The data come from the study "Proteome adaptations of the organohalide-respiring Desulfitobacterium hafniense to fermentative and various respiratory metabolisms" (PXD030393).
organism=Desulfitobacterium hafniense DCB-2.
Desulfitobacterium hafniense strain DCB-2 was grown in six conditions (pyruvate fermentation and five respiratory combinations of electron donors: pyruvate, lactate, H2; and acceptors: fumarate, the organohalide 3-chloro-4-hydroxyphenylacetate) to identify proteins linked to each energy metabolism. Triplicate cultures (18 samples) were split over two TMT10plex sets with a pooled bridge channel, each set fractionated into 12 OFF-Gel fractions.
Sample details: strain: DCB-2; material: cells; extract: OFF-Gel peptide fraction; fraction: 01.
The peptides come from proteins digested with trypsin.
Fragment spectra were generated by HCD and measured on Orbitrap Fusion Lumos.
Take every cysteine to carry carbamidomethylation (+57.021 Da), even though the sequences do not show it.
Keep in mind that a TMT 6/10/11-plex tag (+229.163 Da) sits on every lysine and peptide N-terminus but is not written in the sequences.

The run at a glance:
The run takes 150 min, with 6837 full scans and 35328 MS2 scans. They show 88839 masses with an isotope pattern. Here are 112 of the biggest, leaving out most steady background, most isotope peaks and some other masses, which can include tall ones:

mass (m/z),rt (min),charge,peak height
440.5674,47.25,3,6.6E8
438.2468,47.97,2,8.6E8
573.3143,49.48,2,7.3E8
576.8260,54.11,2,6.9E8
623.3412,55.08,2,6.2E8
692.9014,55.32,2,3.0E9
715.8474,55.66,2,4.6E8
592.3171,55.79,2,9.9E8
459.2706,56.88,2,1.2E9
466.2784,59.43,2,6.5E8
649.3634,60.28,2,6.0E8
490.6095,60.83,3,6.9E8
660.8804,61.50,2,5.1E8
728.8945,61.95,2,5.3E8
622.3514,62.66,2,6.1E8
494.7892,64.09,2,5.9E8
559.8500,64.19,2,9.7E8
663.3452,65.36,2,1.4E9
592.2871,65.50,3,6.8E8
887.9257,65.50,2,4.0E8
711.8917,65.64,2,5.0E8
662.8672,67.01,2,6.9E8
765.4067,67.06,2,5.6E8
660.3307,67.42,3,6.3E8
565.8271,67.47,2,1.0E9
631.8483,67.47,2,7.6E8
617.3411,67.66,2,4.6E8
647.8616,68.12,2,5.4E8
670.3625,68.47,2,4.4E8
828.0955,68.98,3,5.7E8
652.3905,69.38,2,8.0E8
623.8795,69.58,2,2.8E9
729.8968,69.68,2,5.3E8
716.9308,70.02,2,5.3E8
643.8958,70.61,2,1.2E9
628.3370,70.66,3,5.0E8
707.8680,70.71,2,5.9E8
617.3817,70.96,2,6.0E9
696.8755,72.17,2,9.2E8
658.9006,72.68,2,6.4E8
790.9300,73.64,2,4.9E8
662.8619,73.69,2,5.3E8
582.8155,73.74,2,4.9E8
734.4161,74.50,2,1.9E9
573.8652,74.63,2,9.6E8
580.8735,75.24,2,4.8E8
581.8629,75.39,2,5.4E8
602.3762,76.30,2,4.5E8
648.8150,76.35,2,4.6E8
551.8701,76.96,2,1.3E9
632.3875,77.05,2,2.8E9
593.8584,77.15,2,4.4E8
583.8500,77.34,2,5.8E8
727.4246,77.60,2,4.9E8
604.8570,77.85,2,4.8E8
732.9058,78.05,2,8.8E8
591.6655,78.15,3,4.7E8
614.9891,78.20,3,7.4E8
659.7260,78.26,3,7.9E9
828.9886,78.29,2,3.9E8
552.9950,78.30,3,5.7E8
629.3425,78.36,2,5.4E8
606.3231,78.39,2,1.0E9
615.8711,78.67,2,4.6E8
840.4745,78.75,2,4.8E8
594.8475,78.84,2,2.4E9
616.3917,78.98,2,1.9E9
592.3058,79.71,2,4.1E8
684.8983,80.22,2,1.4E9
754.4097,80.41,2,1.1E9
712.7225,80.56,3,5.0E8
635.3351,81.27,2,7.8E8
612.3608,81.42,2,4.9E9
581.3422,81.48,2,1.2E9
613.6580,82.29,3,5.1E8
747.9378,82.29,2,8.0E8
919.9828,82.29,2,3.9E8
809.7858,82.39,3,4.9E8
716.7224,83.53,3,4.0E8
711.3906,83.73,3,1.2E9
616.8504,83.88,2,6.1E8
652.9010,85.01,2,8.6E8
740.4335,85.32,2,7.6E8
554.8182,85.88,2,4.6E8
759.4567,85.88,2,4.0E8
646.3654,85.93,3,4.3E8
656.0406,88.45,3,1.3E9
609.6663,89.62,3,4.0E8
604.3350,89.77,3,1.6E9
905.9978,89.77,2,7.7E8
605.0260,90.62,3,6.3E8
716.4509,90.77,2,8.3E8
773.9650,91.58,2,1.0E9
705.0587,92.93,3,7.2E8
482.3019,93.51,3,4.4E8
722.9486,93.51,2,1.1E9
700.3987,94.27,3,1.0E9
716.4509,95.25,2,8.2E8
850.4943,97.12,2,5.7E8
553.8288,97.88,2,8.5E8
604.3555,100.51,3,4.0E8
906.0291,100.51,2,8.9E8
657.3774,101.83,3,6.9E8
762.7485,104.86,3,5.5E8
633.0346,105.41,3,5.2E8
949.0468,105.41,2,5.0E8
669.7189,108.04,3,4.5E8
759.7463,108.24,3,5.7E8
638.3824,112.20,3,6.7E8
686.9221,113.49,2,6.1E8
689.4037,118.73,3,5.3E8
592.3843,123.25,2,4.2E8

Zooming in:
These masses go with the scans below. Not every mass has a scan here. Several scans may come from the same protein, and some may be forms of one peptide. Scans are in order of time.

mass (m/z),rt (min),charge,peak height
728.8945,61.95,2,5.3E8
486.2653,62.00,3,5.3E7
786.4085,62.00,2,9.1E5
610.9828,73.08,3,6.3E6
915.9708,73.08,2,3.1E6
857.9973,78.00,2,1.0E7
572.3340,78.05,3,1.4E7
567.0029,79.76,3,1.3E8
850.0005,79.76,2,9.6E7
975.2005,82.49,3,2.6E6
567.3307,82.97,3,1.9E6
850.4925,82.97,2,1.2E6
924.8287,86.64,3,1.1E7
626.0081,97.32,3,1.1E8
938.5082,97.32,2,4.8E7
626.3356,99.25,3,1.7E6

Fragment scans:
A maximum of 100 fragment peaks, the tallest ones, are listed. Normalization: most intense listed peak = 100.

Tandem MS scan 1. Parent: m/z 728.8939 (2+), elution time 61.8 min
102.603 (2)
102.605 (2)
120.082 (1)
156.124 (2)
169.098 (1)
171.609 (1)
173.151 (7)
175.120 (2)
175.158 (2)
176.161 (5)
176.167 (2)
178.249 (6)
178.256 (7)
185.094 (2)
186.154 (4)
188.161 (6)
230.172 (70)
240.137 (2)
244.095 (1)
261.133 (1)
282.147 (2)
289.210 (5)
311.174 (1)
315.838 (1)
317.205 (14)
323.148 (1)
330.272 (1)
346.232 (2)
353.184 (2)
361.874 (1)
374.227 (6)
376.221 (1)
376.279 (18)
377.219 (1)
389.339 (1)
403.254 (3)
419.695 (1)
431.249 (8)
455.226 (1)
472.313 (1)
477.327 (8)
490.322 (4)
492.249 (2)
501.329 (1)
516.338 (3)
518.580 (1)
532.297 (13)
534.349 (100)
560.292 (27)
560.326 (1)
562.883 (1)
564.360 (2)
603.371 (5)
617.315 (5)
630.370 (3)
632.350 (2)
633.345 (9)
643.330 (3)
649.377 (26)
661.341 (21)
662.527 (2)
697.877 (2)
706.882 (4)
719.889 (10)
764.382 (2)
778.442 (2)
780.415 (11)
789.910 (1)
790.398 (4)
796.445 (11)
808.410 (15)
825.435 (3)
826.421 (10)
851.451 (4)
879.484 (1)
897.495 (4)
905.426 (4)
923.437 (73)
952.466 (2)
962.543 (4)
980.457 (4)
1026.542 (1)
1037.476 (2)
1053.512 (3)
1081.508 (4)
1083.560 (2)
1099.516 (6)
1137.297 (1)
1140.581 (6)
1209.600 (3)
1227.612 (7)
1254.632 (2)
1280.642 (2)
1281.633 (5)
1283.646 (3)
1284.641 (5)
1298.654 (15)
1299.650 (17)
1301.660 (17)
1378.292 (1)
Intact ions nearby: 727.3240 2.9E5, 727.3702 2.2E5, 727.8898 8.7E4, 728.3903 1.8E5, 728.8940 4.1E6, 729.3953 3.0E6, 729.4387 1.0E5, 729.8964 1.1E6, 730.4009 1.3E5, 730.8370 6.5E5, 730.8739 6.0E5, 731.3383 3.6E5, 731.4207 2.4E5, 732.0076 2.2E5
Matched peaks:
y1 376.279
y2 477.327
y3 534.349
y4 649.377
y5 796.445
y6 897.495
y7 1026.542
y8 1083.560
y9 1140.581
b1 317.205
b2 374.227
b3 431.249
b4 560.292
b5 661.341
b6 808.410
b7 923.437
b8 980.457
b9 1081.508
y3-18 516.338
y4-17 632.350
y5-18 778.442
y6-18 879.484
b5-18 643.330
b6-18 790.398
b7-18 905.426
a1 289.210
a2 346.232
a3 403.254
a4 532.297
a5 633.345
a6 780.415
a8 952.466
a9 1053.512
precursor-18^2 719.889
int GGE 244.095
imm F 120.082
intact tag 230.172
Likeliest peptide: SGGETFDGTK (confidence 0.99)
From: Electron transfer flavoprotein small subunit (Dhaf_2776, B8FX81)

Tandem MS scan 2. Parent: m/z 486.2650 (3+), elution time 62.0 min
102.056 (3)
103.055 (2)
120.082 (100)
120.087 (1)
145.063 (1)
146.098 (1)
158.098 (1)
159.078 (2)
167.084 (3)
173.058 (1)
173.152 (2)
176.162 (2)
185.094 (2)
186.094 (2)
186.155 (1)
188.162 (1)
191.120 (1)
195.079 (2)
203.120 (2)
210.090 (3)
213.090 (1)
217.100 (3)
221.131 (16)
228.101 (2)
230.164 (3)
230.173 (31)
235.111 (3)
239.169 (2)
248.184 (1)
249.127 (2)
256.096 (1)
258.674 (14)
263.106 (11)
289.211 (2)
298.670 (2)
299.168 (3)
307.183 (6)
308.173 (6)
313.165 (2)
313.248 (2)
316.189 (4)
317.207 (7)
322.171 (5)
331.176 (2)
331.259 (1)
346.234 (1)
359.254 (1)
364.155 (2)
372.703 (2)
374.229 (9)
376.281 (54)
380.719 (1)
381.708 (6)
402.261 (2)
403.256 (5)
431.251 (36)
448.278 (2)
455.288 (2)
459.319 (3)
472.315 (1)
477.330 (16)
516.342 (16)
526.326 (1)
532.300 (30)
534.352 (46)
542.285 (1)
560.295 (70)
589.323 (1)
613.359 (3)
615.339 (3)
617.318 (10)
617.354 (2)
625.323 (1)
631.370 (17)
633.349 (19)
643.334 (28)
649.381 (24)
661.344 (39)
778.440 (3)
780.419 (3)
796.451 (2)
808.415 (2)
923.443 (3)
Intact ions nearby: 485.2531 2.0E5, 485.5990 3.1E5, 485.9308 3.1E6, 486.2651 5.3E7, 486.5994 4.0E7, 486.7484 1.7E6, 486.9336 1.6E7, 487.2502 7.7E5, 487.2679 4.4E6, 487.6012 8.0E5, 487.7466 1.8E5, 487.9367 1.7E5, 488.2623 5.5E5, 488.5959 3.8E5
Same neutral mass as scan 1, at another charge and at about the same time. Recurring here: that scan's b5, b6, b7, y1, y2, y3, y4 and y5.
Matched peaks:
y1 376.281
y2 477.330
y2^2 239.169
y3 534.352
y4 649.381
y5 796.451
y8^2 542.285
b1 317.207
b2 374.229
b3 431.251
b4 560.295
b5 661.344
b6 808.415
b7 923.443
y1-17 359.254
y2-18 459.319
y2-18^2 230.164
y3-18 516.342
y3-18^2 258.674
y4-18 631.370
y4-18^2 316.189
y5-18 778.440
b5-18 643.334
a1 289.211
a2 346.234
a3 403.256
a4 532.300
a5 633.349
a6 780.419
int DG-28 145.063
int GT 159.078
int DG 173.058
int TF-28 221.131
int FD-28 235.111
int TF 249.127
int FD 263.106
int TFD 364.155
imm E 102.056
imm F 120.082
intact tag 230.173
Likeliest peptide: SGGETFDGTK (confidence 0.99)
From: Electron transfer flavoprotein small subunit (Dhaf_2776, B8FX81)

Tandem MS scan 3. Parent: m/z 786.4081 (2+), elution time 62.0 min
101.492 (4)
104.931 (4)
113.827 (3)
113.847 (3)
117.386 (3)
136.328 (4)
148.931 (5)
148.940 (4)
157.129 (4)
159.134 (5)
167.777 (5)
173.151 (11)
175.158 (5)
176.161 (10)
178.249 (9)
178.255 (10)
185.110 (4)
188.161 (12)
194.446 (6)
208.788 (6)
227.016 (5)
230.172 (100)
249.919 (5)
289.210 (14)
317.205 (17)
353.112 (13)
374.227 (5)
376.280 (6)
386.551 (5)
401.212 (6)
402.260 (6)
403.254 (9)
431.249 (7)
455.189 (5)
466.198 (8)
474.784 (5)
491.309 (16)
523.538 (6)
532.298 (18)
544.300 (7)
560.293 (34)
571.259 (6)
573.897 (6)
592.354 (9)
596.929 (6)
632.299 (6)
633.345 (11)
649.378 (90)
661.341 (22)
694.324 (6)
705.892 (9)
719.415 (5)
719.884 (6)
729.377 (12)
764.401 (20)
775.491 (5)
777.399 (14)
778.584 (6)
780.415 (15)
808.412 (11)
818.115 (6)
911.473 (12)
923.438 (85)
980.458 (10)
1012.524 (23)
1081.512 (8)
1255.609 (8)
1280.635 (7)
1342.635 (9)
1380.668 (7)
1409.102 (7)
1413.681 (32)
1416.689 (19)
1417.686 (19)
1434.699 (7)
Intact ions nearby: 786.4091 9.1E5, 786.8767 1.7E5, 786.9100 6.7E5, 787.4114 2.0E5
Relative to scan 1, the neutral mass is about 115.03 Da heavier. Shared peaks include scan 1's b2, b3, b4, b5, b6, b7, b8 and b9. Shifted by that mass: scan 1's y1 to 491.309 (y2 here), y2 to 592.354 (y3 here), y3 to 649.378 (y4 here), y4 to 764.401 (y5 here), y5 to 911.473 (y6 here).
Matched peaks:
y2 491.309
y3 592.354
y4 649.378
y5 764.401
y6 911.473
y7 1012.524
y10 1255.609
b1 317.205
b2 374.227
b3 431.249
b4 560.293
b5 661.341
b6 808.412
b7 923.438
b8 980.458
b9 1081.512
b10^2 719.884
a1 289.210
a3 403.254
a4 532.298
a5 633.345
a6 780.415
precursor-18^2 777.399
intact tag 230.172
Likeliest peptide: SGGETFDGTKD (confidence 0.99)
From: Electron transfer flavoprotein small subunit (Dhaf_2776, B8FX81)

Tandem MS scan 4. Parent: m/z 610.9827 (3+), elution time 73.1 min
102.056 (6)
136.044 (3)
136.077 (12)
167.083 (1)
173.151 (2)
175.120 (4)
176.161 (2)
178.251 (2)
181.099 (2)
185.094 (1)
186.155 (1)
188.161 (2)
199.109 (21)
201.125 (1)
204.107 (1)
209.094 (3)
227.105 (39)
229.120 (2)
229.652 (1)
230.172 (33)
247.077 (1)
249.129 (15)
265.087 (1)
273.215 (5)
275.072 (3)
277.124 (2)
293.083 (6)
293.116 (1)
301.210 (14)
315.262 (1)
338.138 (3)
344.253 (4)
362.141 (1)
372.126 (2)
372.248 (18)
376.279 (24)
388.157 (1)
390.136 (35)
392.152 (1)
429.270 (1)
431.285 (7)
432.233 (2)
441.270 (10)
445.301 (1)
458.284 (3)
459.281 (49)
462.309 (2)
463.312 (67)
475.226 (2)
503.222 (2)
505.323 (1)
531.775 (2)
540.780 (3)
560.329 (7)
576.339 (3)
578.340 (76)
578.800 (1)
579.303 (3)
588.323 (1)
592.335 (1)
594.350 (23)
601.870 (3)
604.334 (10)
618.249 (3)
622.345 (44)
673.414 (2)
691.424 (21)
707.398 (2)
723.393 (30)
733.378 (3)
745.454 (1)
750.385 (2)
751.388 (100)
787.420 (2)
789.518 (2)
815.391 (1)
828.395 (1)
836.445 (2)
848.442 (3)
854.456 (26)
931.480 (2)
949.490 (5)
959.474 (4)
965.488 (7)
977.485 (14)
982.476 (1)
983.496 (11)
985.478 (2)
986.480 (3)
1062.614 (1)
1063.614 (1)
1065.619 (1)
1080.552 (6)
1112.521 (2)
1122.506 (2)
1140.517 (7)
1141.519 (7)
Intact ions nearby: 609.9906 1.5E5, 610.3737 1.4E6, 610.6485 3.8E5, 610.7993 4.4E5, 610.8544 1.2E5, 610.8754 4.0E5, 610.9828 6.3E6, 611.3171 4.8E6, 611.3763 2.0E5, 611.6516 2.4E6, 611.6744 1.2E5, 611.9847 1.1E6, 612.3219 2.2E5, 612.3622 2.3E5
Matched peaks:
y1 376.279
y2 463.312
y3 578.340
y4 691.424
y5 854.456
y6 983.496
y7 1080.552
y7^2 540.780
b1 301.210
b2 372.248
b3 459.281
b4 622.345
b5 751.388
b6 848.442
b7 977.485
b8 1140.517
y2-18 445.301
y3-18 560.329
y4-18 673.414
y5-18 836.445
y6-18 965.488
y7-18^2 531.775
b3-18 441.270
b4-18 604.334
b5-18 733.378
b7-18 959.474
b8-18 1122.506
a1 273.215
a2 344.253
a3 431.285
a4 594.350
a5 723.393
a7 949.490
a8 1112.521
int EP-28 199.109
int ID-28 201.125
int EP-18 209.094
int EP 227.105
int ID 229.120
int M[Dioxidation]I-28 249.129
int EM[Dioxidation]-28 265.087
int EM[Dioxidation]-18 275.072
int M[Dioxidation]I 277.124
int EM[Dioxidation] 293.083
int YE 293.116
int PEM[Dioxidation]-18 372.126
int PEM[Dioxidation] 390.136
int M[Dioxidation]ID 392.152
int PEM[Dioxidation]I 503.222
int PEM[Dioxidation]ID 618.249
imm E 102.056
imm Y 136.077
intact tag 230.172
b8 M+1 1141.519
Likeliest peptide: AASYEPEM[Dioxidation]IDSK (confidence 0.90)
From: Electron transfer flavoprotein small subunit (Dhaf_2776, B8FX81)

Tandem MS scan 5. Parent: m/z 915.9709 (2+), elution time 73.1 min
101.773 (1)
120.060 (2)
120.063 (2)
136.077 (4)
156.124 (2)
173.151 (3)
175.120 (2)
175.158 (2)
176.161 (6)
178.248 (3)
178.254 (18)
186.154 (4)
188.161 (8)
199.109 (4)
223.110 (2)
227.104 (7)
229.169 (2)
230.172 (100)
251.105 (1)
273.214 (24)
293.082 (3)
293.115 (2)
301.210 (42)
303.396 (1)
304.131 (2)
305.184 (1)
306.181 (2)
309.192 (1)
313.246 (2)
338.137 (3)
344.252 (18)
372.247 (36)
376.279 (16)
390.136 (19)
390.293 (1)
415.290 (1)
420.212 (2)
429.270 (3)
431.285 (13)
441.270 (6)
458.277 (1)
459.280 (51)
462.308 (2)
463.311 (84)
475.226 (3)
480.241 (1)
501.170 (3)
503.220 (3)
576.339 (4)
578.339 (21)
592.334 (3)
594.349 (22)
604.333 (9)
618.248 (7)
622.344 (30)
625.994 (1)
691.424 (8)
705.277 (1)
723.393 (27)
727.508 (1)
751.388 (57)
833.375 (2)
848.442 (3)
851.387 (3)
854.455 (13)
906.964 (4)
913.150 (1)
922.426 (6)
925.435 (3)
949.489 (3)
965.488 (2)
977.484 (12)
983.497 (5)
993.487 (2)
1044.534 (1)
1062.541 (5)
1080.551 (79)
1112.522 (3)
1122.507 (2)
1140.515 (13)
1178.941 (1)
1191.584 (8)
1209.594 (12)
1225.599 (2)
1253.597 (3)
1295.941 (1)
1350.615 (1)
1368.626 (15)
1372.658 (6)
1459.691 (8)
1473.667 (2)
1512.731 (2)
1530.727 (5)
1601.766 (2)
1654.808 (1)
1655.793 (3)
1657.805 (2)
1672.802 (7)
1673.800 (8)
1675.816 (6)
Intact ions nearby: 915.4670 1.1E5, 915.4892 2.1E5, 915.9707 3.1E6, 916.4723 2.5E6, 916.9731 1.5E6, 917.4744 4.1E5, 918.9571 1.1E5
Same neutral mass as scan 4, in a different charge state and at about the same time. The peaks in common include that scan's b8, y1, y2, y3, y4, y5, y6 and y7.
Matched peaks:
y1 376.279
y2 463.311
y3 578.339
y4 691.424
y5 854.455
y6 983.497
y7 1080.551
y8 1209.594
y9 1372.658
y10 1459.691
y11 1530.727
b1 301.210
b2 372.247
b3 459.280
b4 622.344
b5 751.388
b6 848.442
b7 977.484
b8 1140.515
b9 1253.597
b10 1368.626
y6-18 965.488
y7-18 1062.541
y8-18 1191.584
y11-18 1512.731
b3-18 441.270
b4-18 604.333
b8-18 1122.507
b10-18 1350.615
a1 273.214
a2 344.252
a3 431.285
a4 594.349
a5 723.393
a7 949.489
a8 1112.522
a9 1225.599
precursor-18^2 906.964
int EP-28 199.109
int SY-28 223.110
int EP 227.104
int SY 251.105
int EM[Dioxidation] 293.082
int YE 293.115
int PEM[Dioxidation] 390.136
int PEM[Dioxidation]I 503.220
int PEM[Dioxidation]ID 618.248
int PEM[Dioxidation]IDS 705.277
imm Y 136.077
intact tag 230.172
Likeliest peptide: AASYEPEM[Dioxidation]IDSK (confidence 0.90)
From: Electron transfer flavoprotein small subunit (Dhaf_2776, B8FX81)

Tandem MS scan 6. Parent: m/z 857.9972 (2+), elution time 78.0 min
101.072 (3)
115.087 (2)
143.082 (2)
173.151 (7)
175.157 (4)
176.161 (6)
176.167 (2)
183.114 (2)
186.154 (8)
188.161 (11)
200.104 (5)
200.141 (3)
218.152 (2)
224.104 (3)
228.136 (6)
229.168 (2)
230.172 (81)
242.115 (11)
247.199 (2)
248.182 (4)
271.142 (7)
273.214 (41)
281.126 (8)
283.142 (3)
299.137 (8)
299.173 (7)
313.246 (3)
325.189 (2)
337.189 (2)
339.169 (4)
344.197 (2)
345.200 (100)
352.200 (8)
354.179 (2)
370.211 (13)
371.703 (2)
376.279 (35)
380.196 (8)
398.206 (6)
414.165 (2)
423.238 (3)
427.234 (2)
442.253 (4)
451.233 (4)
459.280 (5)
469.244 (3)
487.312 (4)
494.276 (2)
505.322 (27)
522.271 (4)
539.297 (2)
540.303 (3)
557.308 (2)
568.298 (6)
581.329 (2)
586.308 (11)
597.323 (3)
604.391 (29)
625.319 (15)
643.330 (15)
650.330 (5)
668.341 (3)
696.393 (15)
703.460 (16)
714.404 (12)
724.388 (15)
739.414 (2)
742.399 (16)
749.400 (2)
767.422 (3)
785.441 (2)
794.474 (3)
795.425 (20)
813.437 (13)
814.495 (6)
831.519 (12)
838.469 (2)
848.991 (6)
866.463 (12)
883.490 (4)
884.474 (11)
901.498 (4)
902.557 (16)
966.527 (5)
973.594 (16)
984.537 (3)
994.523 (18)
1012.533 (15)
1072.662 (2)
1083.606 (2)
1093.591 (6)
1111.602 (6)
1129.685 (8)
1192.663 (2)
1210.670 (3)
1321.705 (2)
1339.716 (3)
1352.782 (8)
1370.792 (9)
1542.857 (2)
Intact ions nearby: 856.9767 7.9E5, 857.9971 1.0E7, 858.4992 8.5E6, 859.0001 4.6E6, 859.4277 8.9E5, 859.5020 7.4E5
Matched peaks:
y1 376.279
y2 505.322
y3 604.391
y4 703.460
y5 831.519
y6 902.557
y7 973.594
y8 1072.662
y9 1129.685
y11 1370.792
b1 345.200
b3 586.308
b4 643.330
b5 742.399
b6 813.437
b7 884.474
b8 1012.533
b9 1111.602
b10 1210.670
b11 1339.716
y2-18 487.312
y5-17 814.495
y11-18 1352.782
b3-18 568.298
b4-18 625.319
b5-18 724.388
b6-18 795.425
b7-18 866.463
b8-18 994.523
b9-18 1093.591
b10-18 1192.663
b11-18 1321.705
a5 714.404
a6 785.441
a8 984.537
a9 1083.606
precursor-18^2 848.991
int AA-28 115.087
int AA 143.082
int AQ 200.104
int QV-28 200.141
int QV 228.136
int P[Oxidation]Q 242.115
int AAQ 271.142
int P[Oxidation]QG 299.137
int AQV 299.173
int VAAQ 370.211
int P[Oxidation]QGV 398.206
int P[Oxidation]QGVA 469.244
imm Q 101.072
intact tag 230.172
Likeliest peptide: DP[Oxidation]QGVAAQVVEK (confidence 0.50)
From: Electron transfer flavoprotein small subunit (Dhaf_2776, B8FX81), if the peptide is right

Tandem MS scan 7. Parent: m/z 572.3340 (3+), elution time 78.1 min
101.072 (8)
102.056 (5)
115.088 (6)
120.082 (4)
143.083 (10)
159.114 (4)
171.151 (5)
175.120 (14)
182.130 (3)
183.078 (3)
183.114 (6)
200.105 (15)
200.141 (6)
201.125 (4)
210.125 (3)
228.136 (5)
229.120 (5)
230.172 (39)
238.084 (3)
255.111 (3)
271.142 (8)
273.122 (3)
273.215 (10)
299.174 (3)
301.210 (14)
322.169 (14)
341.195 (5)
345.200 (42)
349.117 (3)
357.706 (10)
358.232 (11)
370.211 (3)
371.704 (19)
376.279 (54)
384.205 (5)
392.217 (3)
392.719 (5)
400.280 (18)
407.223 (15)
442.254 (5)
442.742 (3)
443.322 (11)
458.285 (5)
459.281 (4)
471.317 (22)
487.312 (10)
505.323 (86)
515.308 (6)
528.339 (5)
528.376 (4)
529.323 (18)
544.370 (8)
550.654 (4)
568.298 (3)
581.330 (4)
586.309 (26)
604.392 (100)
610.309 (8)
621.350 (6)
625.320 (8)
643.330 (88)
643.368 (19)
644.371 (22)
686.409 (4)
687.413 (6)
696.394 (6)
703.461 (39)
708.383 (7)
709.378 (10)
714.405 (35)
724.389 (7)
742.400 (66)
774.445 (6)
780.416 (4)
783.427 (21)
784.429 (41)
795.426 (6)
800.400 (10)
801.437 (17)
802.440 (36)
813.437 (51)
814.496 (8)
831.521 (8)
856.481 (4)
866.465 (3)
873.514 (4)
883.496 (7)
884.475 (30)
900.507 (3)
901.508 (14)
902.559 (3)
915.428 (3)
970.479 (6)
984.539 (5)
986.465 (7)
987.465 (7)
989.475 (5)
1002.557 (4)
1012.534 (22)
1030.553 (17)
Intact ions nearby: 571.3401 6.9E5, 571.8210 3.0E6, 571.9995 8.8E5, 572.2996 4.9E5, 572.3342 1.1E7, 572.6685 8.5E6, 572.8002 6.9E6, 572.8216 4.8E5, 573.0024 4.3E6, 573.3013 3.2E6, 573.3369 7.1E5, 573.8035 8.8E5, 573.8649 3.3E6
Matched peaks:
y1 376.279
y2 505.323
y3 604.392
y4 703.461
y5 831.521
y6 902.559
b1 345.200
b3 586.309
b4 643.330
b5 742.400
b6 813.437
b7 884.475
b8 1012.534
y2-18 487.312
y5-17 814.496
b3-18 568.298
b4-18 625.320
b5-18 724.389
b6-18 795.426
b7-18 866.465
a5 714.405
a7 856.481
a8 984.539
int AA-28 115.088
int AA 143.083
int AQ 200.105
int QV-28 200.141
int VE-28 201.125
int QV 228.136
int VE 229.120
int AAQ 271.142
int AQV 299.174
int VAAQ 370.211
imm Q 101.072
imm E 102.056
intact tag 230.172
Likeliest peptide: DP[Oxidation]QGVAAQVVEK (confidence 0.60)
From: Electron transfer flavoprotein small subunit (Dhaf_2776, B8FX81), if the peptide is right

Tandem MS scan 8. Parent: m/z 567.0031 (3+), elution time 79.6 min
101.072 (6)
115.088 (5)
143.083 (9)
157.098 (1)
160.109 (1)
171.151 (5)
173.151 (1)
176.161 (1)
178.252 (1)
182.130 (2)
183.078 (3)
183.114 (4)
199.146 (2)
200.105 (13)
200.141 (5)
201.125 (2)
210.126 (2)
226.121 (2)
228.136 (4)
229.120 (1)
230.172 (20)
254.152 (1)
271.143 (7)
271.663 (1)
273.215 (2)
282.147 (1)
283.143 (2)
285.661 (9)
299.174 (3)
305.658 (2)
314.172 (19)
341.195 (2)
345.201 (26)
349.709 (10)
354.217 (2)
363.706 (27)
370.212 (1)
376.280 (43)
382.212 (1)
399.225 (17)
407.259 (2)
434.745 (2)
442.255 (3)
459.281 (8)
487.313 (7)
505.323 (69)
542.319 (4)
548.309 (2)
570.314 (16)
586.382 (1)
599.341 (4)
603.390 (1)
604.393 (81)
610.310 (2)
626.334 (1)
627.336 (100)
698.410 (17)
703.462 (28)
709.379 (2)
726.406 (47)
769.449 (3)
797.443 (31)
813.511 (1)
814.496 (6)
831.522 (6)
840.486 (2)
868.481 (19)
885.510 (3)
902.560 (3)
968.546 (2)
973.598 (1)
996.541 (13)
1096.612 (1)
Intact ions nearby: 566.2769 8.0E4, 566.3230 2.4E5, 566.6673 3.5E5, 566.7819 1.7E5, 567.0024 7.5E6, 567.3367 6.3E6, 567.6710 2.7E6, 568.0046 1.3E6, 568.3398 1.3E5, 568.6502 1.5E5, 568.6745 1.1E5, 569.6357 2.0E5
Matched peaks:
y1 376.280
y2 505.323
y3 604.393
y4 703.462
y5 831.522
y6 902.560
y7 973.598
b1 345.201
b2 442.255
b3 570.314
b4 627.336
b5 726.406
b6 797.443
b7 868.481
b8 996.541
y2-18 487.313
y3-18 586.382
y5-18 813.511
y5-17 814.496
y5-18^2 407.259
b4-17 610.310
b5-17 709.379
a3 542.319
a4 599.341
a5 698.410
a6 769.449
a7 840.486
a8 968.546
int AA-28 115.088
int AA 143.083
int GV 157.098
int VV-28 171.151
int VV 199.146
int AQ 200.105
int QV-28 200.141
int VE-28 201.125
int PQ 226.121
int QV 228.136
int VE 229.120
int AAQ 271.143
int PQG 283.143
int AQV 299.174
int VAAQ 370.212
int PQGV 382.212
imm Q 101.072
intact tag 230.172
Likeliest peptide: DPQGVAAQVVEK (confidence 0.99)
From: Electron transfer flavoprotein small subunit (Dhaf_2776, B8FX81)

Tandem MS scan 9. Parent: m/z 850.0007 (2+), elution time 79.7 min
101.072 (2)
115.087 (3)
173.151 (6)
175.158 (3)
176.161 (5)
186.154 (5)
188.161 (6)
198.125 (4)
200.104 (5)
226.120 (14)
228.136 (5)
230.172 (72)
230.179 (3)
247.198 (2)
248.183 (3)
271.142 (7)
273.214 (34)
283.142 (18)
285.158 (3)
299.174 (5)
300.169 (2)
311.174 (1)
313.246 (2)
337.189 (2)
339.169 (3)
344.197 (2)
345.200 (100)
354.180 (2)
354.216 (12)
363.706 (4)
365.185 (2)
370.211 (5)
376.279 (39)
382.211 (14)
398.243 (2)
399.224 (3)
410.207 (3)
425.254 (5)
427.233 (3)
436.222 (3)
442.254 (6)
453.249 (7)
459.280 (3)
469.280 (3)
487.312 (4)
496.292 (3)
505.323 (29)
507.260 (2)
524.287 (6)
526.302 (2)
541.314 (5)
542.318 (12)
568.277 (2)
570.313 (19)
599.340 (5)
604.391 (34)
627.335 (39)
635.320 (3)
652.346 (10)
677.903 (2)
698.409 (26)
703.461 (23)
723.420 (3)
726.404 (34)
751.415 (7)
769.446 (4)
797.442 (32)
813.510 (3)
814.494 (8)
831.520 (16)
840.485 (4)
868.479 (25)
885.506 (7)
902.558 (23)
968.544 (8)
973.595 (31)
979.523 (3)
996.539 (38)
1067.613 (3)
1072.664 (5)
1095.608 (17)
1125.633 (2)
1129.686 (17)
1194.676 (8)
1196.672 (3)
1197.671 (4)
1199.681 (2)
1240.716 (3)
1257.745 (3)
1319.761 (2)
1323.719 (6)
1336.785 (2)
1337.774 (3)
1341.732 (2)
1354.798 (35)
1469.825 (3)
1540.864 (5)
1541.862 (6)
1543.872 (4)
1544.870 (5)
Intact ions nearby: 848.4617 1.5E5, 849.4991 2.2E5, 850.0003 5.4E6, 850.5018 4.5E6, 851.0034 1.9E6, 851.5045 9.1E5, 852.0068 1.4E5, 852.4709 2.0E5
The same neutral mass as scan 8, in a different charge state and at about the same time. Shared peaks include scan 8's b8, y1, y2, y3, y4, y5, y6 and y7.
Matched peaks:
y1 376.279
y2 505.323
y3 604.391
y4 703.461
y5 831.520
y6 902.558
y7 973.595
y8 1072.664
y9 1129.686
y10 1257.745
y11 1354.798
y11^2 677.903
b1 345.200
b2 442.254
b3 570.313
b4 627.335
b5 726.404
b6 797.442
b7 868.479
b8 996.539
b9 1095.608
b10 1194.676
b11 1323.719
y2-18 487.312
y5-18 813.510
y5-17 814.494
y10-17 1240.716
y11-18 1336.785
y11-17 1337.774
a3 542.318
a4 599.340
a5 698.409
a6 769.446
a7 840.485
a8 968.544
a9 1067.613
int PQ-28 198.125
int AQ 200.104
int PQ 226.120
int QV 228.136
int AAQ 271.142
int PQG 283.142
int QGV 285.158
int AQV 299.174
int VAAQ 370.211
int PQGV 382.211
int AQVV 398.243
int PQGVA 453.249
int PQGVAA 524.287
imm Q 101.072
intact tag 230.172
Likeliest peptide: DPQGVAAQVVEK (confidence 0.99)
From: Electron transfer flavoprotein small subunit (Dhaf_2776, B8FX81)

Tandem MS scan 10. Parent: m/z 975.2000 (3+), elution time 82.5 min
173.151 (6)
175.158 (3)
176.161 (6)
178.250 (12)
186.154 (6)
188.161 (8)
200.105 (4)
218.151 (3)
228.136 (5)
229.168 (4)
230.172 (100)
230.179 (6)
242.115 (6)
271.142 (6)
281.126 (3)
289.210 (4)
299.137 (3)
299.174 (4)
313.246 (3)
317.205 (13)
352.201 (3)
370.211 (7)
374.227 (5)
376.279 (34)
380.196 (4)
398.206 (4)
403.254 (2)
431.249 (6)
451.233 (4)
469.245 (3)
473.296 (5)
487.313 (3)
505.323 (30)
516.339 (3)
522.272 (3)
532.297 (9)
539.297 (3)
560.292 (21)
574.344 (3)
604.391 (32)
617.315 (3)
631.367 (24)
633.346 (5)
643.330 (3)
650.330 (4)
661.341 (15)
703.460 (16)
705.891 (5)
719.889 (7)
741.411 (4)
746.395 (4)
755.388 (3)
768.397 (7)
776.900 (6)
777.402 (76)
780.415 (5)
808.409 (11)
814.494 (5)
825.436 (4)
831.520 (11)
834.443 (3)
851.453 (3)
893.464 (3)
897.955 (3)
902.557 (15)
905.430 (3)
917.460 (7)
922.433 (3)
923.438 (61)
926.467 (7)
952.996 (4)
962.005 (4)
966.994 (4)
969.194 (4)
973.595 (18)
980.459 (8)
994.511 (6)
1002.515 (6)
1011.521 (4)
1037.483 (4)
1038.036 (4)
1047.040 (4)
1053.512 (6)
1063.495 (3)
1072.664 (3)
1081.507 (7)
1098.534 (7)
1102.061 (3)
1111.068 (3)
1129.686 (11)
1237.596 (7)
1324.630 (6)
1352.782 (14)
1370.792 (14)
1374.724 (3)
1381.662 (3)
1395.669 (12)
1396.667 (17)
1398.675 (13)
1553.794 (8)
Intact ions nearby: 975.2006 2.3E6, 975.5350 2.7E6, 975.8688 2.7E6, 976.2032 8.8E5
Against scan 8, the neutral mass is about 1224.59 Da heavier. Recurring here: scan 8's y1, y2, y3, y4, y5, y6 and y7.
Matched peaks:
y1 376.279
y2 505.323
y3 604.391
y4 703.460
y5 831.520
y6 902.557
y7 973.595
y8 1072.664
y9 1129.686
y11 1370.792
b1 317.205
b2 374.227
b3 431.249
b4 560.292
b5 661.341
b6 808.409
b7 923.438
b8 980.459
b9 1081.507
b10^2 719.889
b11 1553.794
b11^2 777.402
b13^2 897.955
b14^2 926.467
b16^2 1011.521
b17^2 1047.040
b18^2 1111.068
y2-18 487.313
y5-17 814.494
y11-18 1352.782
b5-18 643.330
b7-18 905.430
b9-18 1063.495
b11-18^2 768.397
b14-18^2 917.460
b15-18^2 966.994
b16-18^2 1002.515
b17-18^2 1038.036
b18-18^2 1102.061
a1 289.210
a3 403.254
a4 532.297
a5 633.346
a6 780.415
a9 1053.512
precursor-18^3 969.194
int AQ 200.105
int QV 228.136
int P[Oxidation]Q 242.115
int AAQ 271.142
int P[Oxidation]QG 299.137
int AQV 299.174
int VAAQ 370.211
int P[Oxidation]QGV 398.206
int P[Oxidation]QGVA 469.245
int KD 473.296
int GTK 516.339
int TKD 574.344
int DGTK 631.367
intact tag 230.172
Likeliest peptide: SGGETFDGTKDP[Oxidation]QGVAAQVVEK (confidence 0.75)
From: Electron transfer flavoprotein small subunit (Dhaf_2776, B8FX81), if the peptide is right

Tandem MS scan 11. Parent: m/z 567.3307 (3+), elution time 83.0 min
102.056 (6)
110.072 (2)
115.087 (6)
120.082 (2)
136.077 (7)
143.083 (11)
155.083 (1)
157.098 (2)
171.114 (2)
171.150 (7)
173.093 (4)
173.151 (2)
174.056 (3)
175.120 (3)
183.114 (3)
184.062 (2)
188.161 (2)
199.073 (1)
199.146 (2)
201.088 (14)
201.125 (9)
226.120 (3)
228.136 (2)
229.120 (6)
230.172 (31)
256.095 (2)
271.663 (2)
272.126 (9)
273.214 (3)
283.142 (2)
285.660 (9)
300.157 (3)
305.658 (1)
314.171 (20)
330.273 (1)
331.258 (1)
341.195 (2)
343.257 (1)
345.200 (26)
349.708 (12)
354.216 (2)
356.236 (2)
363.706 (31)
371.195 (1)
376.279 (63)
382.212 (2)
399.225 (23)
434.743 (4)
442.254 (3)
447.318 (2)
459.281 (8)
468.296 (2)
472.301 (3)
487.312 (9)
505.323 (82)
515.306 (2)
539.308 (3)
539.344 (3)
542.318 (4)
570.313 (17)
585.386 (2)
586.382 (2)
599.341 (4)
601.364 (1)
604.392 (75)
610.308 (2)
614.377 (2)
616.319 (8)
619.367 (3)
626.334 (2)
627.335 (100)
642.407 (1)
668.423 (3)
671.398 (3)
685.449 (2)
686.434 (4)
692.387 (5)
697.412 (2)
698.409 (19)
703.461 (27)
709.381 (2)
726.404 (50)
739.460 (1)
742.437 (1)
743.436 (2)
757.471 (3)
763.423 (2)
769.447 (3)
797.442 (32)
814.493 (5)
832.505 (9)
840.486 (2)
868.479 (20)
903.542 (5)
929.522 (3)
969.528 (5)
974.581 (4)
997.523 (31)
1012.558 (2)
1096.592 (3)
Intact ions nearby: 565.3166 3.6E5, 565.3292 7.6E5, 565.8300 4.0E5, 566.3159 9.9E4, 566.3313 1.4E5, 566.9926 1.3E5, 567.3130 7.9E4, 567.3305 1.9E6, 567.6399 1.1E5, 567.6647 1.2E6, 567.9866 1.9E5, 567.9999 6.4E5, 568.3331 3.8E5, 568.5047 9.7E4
Relative to scan 8, the neutral mass is about 0.98 Da heavier. Shared peaks include scan 8's b4, b5, b6, b7, y1, y2, y3 and y4. Moved by the same mass: scan 8's b8 to 997.523, y5 to 832.505, y6 to 903.542, y7 to 974.581.
Matched peaks:
y1 376.279
y2 505.323
y3 604.392
y4 703.461
y5 832.505
y6 903.542
y7 974.581
b1 345.200
b2 442.254
b3 570.313
b4 627.335
b5 726.404
b6 797.442
b7 868.479
b8 997.523
b9 1096.592
y2-18 487.312
y3-18 586.382
y4-18 685.449
y4-17 686.434
y5-18 814.493
b4-17 610.308
b5-17 709.381
a3 542.318
a4 599.341
a5 698.409
a6 769.447
a7 840.486
a8 969.528
int AA-28 115.087
int AA 143.083
int GV 157.098
int VA 171.114
int VV-28 171.150
int AQ[Deamidated]-28 173.093
int VV 199.146
int AQ[Deamidated] 201.088
int Q[Deamidated]V-28 201.125
int PQ 226.120
int GVA 228.136
int Q[Deamidated]V 229.120
int AAQ[Deamidated] 272.126
int PQG 283.142
int AQ[Deamidated]V 300.157
int VAAQ[Deamidated] 371.195
int PQGV 382.212
int AQ[Deamidated]VV 399.225
imm E 102.056
intact tag 230.172
Likeliest peptide: DPQGVAAQ[Deamidated]VVEK (confidence 0.99)
From: Electron transfer flavoprotein small subunit (Dhaf_2776, B8FX81)

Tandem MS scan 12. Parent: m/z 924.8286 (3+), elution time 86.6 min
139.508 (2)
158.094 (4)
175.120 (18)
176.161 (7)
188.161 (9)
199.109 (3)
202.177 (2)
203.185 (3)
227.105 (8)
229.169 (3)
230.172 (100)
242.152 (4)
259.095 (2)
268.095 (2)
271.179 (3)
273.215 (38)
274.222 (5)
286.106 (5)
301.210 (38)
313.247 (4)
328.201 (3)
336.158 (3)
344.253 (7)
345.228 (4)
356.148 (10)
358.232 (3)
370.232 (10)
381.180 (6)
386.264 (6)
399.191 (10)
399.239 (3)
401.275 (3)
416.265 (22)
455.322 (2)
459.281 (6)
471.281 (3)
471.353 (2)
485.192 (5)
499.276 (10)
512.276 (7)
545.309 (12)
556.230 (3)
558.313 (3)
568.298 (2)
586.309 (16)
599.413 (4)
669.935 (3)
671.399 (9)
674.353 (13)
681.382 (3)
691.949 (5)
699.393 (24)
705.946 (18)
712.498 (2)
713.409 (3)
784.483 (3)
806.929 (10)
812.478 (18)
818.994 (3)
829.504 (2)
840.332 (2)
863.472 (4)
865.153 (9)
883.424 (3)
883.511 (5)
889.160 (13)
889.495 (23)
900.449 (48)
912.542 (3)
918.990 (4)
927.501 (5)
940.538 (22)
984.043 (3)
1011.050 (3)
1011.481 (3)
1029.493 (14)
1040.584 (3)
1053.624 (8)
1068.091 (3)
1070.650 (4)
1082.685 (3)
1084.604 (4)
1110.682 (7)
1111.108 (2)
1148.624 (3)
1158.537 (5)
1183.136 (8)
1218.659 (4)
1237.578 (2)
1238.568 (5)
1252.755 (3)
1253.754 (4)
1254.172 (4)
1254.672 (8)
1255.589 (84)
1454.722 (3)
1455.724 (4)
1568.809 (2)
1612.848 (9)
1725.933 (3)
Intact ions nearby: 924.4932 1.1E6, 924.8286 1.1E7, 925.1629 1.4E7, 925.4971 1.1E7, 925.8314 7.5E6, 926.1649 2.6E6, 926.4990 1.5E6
Matched peaks: none
Likeliest peptide: no confident match

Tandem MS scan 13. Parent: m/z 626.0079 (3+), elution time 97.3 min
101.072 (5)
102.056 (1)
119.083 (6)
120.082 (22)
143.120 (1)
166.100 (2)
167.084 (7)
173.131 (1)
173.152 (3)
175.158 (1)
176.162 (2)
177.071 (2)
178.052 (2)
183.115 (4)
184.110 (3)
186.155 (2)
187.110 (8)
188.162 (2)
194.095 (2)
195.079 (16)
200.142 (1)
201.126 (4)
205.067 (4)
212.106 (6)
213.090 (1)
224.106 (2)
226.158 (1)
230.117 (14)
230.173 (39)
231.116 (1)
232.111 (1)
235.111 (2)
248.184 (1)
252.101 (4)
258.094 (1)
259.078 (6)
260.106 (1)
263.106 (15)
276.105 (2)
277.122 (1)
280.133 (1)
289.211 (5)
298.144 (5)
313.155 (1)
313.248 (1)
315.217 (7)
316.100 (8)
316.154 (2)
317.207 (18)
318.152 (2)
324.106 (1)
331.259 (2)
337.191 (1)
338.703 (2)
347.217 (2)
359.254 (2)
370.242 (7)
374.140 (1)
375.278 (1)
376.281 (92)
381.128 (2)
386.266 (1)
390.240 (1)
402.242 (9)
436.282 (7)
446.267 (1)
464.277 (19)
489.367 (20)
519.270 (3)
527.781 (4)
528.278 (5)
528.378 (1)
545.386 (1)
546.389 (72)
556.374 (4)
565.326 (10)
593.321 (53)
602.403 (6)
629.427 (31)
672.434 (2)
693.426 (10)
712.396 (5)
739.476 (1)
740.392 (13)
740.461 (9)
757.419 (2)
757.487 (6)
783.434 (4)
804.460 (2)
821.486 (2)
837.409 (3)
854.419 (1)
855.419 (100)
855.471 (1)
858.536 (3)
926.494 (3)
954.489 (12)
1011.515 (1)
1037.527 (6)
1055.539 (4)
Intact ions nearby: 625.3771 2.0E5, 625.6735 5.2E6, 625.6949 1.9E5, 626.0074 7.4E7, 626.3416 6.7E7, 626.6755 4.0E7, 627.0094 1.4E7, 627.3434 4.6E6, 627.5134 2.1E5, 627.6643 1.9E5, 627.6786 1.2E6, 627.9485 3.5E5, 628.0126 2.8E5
Matched peaks:
y1 376.281
y2 489.367
y3 546.389
y4 693.426
y4^2 347.217
y5 821.486
b1 317.207
b2 464.277
b3 593.321
b4 740.392
b5 855.419
b6 954.489
b7 1055.539
y1-17 359.254
y3-18 528.378
y4-64 629.427
y4-64^2 315.217
y4-17^2 338.703
y5-64 757.487
y5-17 804.460
y6-64 858.536
b2-18 446.267
b5-18 837.409
b7-18 1037.527
a1 289.211
a2 436.282
a3 565.326
a4 712.396
a6 926.494
int VT-28 173.131
int M[Oxidation]G-28 177.071
int VT-18 183.115
int VT 201.126
int M[Oxidation]G 205.067
int TQ-18 212.106
int TQ 230.117
int FD-28 235.111
int FD 263.106
int QM[Oxidation] 276.105
int FE 277.122
int DVT-18 298.144
int DVT 316.154
int M[Oxidation]GL 318.152
imm Q 101.072
imm E 102.056
imm F 120.082
intact tag 230.173
Likeliest peptide: SFEFDVTQM[Oxidation]GLK (confidence 0.99)
From: Electron transfer flavoprotein small subunit (Dhaf_2776, B8FX81)

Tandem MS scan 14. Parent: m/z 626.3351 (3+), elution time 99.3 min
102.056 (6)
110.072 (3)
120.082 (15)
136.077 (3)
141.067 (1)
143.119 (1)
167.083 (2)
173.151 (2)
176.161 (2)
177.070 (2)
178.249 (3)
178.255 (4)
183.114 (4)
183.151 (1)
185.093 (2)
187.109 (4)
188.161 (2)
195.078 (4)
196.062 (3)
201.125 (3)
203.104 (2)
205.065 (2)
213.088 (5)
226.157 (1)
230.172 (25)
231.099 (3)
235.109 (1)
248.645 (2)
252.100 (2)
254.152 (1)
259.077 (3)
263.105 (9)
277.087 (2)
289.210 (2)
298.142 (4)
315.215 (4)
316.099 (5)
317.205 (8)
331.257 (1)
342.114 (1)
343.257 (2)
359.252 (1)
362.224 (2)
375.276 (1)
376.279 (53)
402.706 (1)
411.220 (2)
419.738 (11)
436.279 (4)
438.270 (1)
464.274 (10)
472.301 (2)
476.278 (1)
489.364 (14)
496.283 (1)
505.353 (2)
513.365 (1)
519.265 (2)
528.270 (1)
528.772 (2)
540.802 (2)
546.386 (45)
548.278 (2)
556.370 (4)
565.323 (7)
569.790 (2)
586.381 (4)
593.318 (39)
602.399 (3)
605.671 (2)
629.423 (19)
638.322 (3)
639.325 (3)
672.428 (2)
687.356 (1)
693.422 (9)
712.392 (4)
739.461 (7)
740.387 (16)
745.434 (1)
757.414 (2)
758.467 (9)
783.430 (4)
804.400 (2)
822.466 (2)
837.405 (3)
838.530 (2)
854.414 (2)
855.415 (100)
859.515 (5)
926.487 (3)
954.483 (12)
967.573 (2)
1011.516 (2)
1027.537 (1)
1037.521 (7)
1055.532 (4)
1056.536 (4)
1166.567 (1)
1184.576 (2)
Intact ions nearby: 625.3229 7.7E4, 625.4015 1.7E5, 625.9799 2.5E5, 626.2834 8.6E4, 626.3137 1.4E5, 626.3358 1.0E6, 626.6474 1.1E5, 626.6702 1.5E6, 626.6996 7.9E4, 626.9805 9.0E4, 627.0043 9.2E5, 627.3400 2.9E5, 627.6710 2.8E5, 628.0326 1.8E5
Relative to scan 13, this peptide measures about 0.98 Da heavier. Recurring here: scan 13's b4, b5, b6, b7, y1, y2, y3 and y4. Shifted by that mass: scan 13's y5 to 822.466.
Matched peaks:
y1 376.279
y2 489.364
y3 546.386
y4 693.422
y5 822.466
b1 317.205
b2 464.274
b3 593.318
b4 740.387
b5 855.415
b6 954.483
b7 1055.532
b8 1184.576
y1-17 359.252
y4-64 629.423
y5-64 758.467
y6-64 859.515
b5-18 837.405
b7-18 1037.521
b8-18 1166.567
a1 289.210
a2 436.279
a3 565.323
a4 712.392
a6 926.487
a7 1027.537
int M[Oxidation]G-28 177.070
int VT-18 183.114
int VT 201.125
int TQ[Deamidated]-28 203.104
int M[Oxidation]G 205.065
int TQ[Deamidated]-18 213.088
int TQ[Deamidated] 231.099
int FD-28 235.109
int FD 263.105
int Q[Deamidated]M[Oxidation] 277.087
imm E 102.056
imm F 120.082
intact tag 230.172
b7 M+1 1056.536
Likeliest peptide: SFEFDVTQ[Deamidated]M[Oxidation]GLK (confidence 0.99)
From: Electron transfer flavoprotein small subunit (Dhaf_2776, B8FX81)

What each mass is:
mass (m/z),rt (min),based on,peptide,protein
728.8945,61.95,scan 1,SGGETFDGTK,Electron transfer flavoprotein small subunit (B8FX81)
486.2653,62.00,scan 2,SGGETFDGTK,Electron transfer flavoprotein small subunit (B8FX81)
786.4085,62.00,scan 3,SGGETFDGTKD,Electron transfer flavoprotein small subunit (B8FX81)
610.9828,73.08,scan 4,AASYEPEM[Dioxidation]IDSK,Electron transfer flavoprotein small subunit (B8FX81)
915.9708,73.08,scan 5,AASYEPEM[Dioxidation]IDSK,Electron transfer flavoprotein small subunit (B8FX81)
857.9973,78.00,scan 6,DP[Oxidation]QGVAAQVVEK (uncertain),"Electron transfer flavoprotein small subunit (B8FX81), if the peptide is right"
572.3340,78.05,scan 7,DP[Oxidation]QGVAAQVVEK (uncertain),"Electron transfer flavoprotein small subunit (B8FX81), if the peptide is right"
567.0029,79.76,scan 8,DPQGVAAQVVEK,Electron transfer flavoprotein small subunit (B8FX81)
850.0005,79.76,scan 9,DPQGVAAQVVEK,Electron transfer flavoprotein small subunit (B8FX81)
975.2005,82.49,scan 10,SGGETFDGTKDP[Oxidation]QGVAAQVVEK (uncertain),"Electron transfer flavoprotein small subunit (B8FX81), if the peptide is right"
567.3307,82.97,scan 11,DPQGVAAQ[Deamidated]VVEK,Electron transfer flavoprotein small subunit (B8FX81)
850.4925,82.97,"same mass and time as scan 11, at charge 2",DPQGVAAQ[Deamidated]VVEK,Electron transfer flavoprotein small subunit (B8FX81)
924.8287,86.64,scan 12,unknown,-
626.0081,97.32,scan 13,SFEFDVTQM[Oxidation]GLK,Electron transfer flavoprotein small subunit (B8FX81)
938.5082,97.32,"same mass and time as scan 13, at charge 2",SFEFDVTQM[Oxidation]GLK,Electron transfer flavoprotein small subunit (B8FX81)
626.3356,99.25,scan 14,SFEFDVTQ[Deamidated]M[Oxidation]GLK,Electron transfer flavoprotein small subunit (B8FX81)

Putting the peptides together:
- Scans 1, 2, 3, 4, 5, 8, 9, 11, 13 and 14: 5 peptides of Electron transfer flavoprotein small subunit (Dhaf_2776, B8FX81). These scans cover residues 199-222 and 238-259 of its 277 residues. Scans 6, 7 and 10 may belong here too.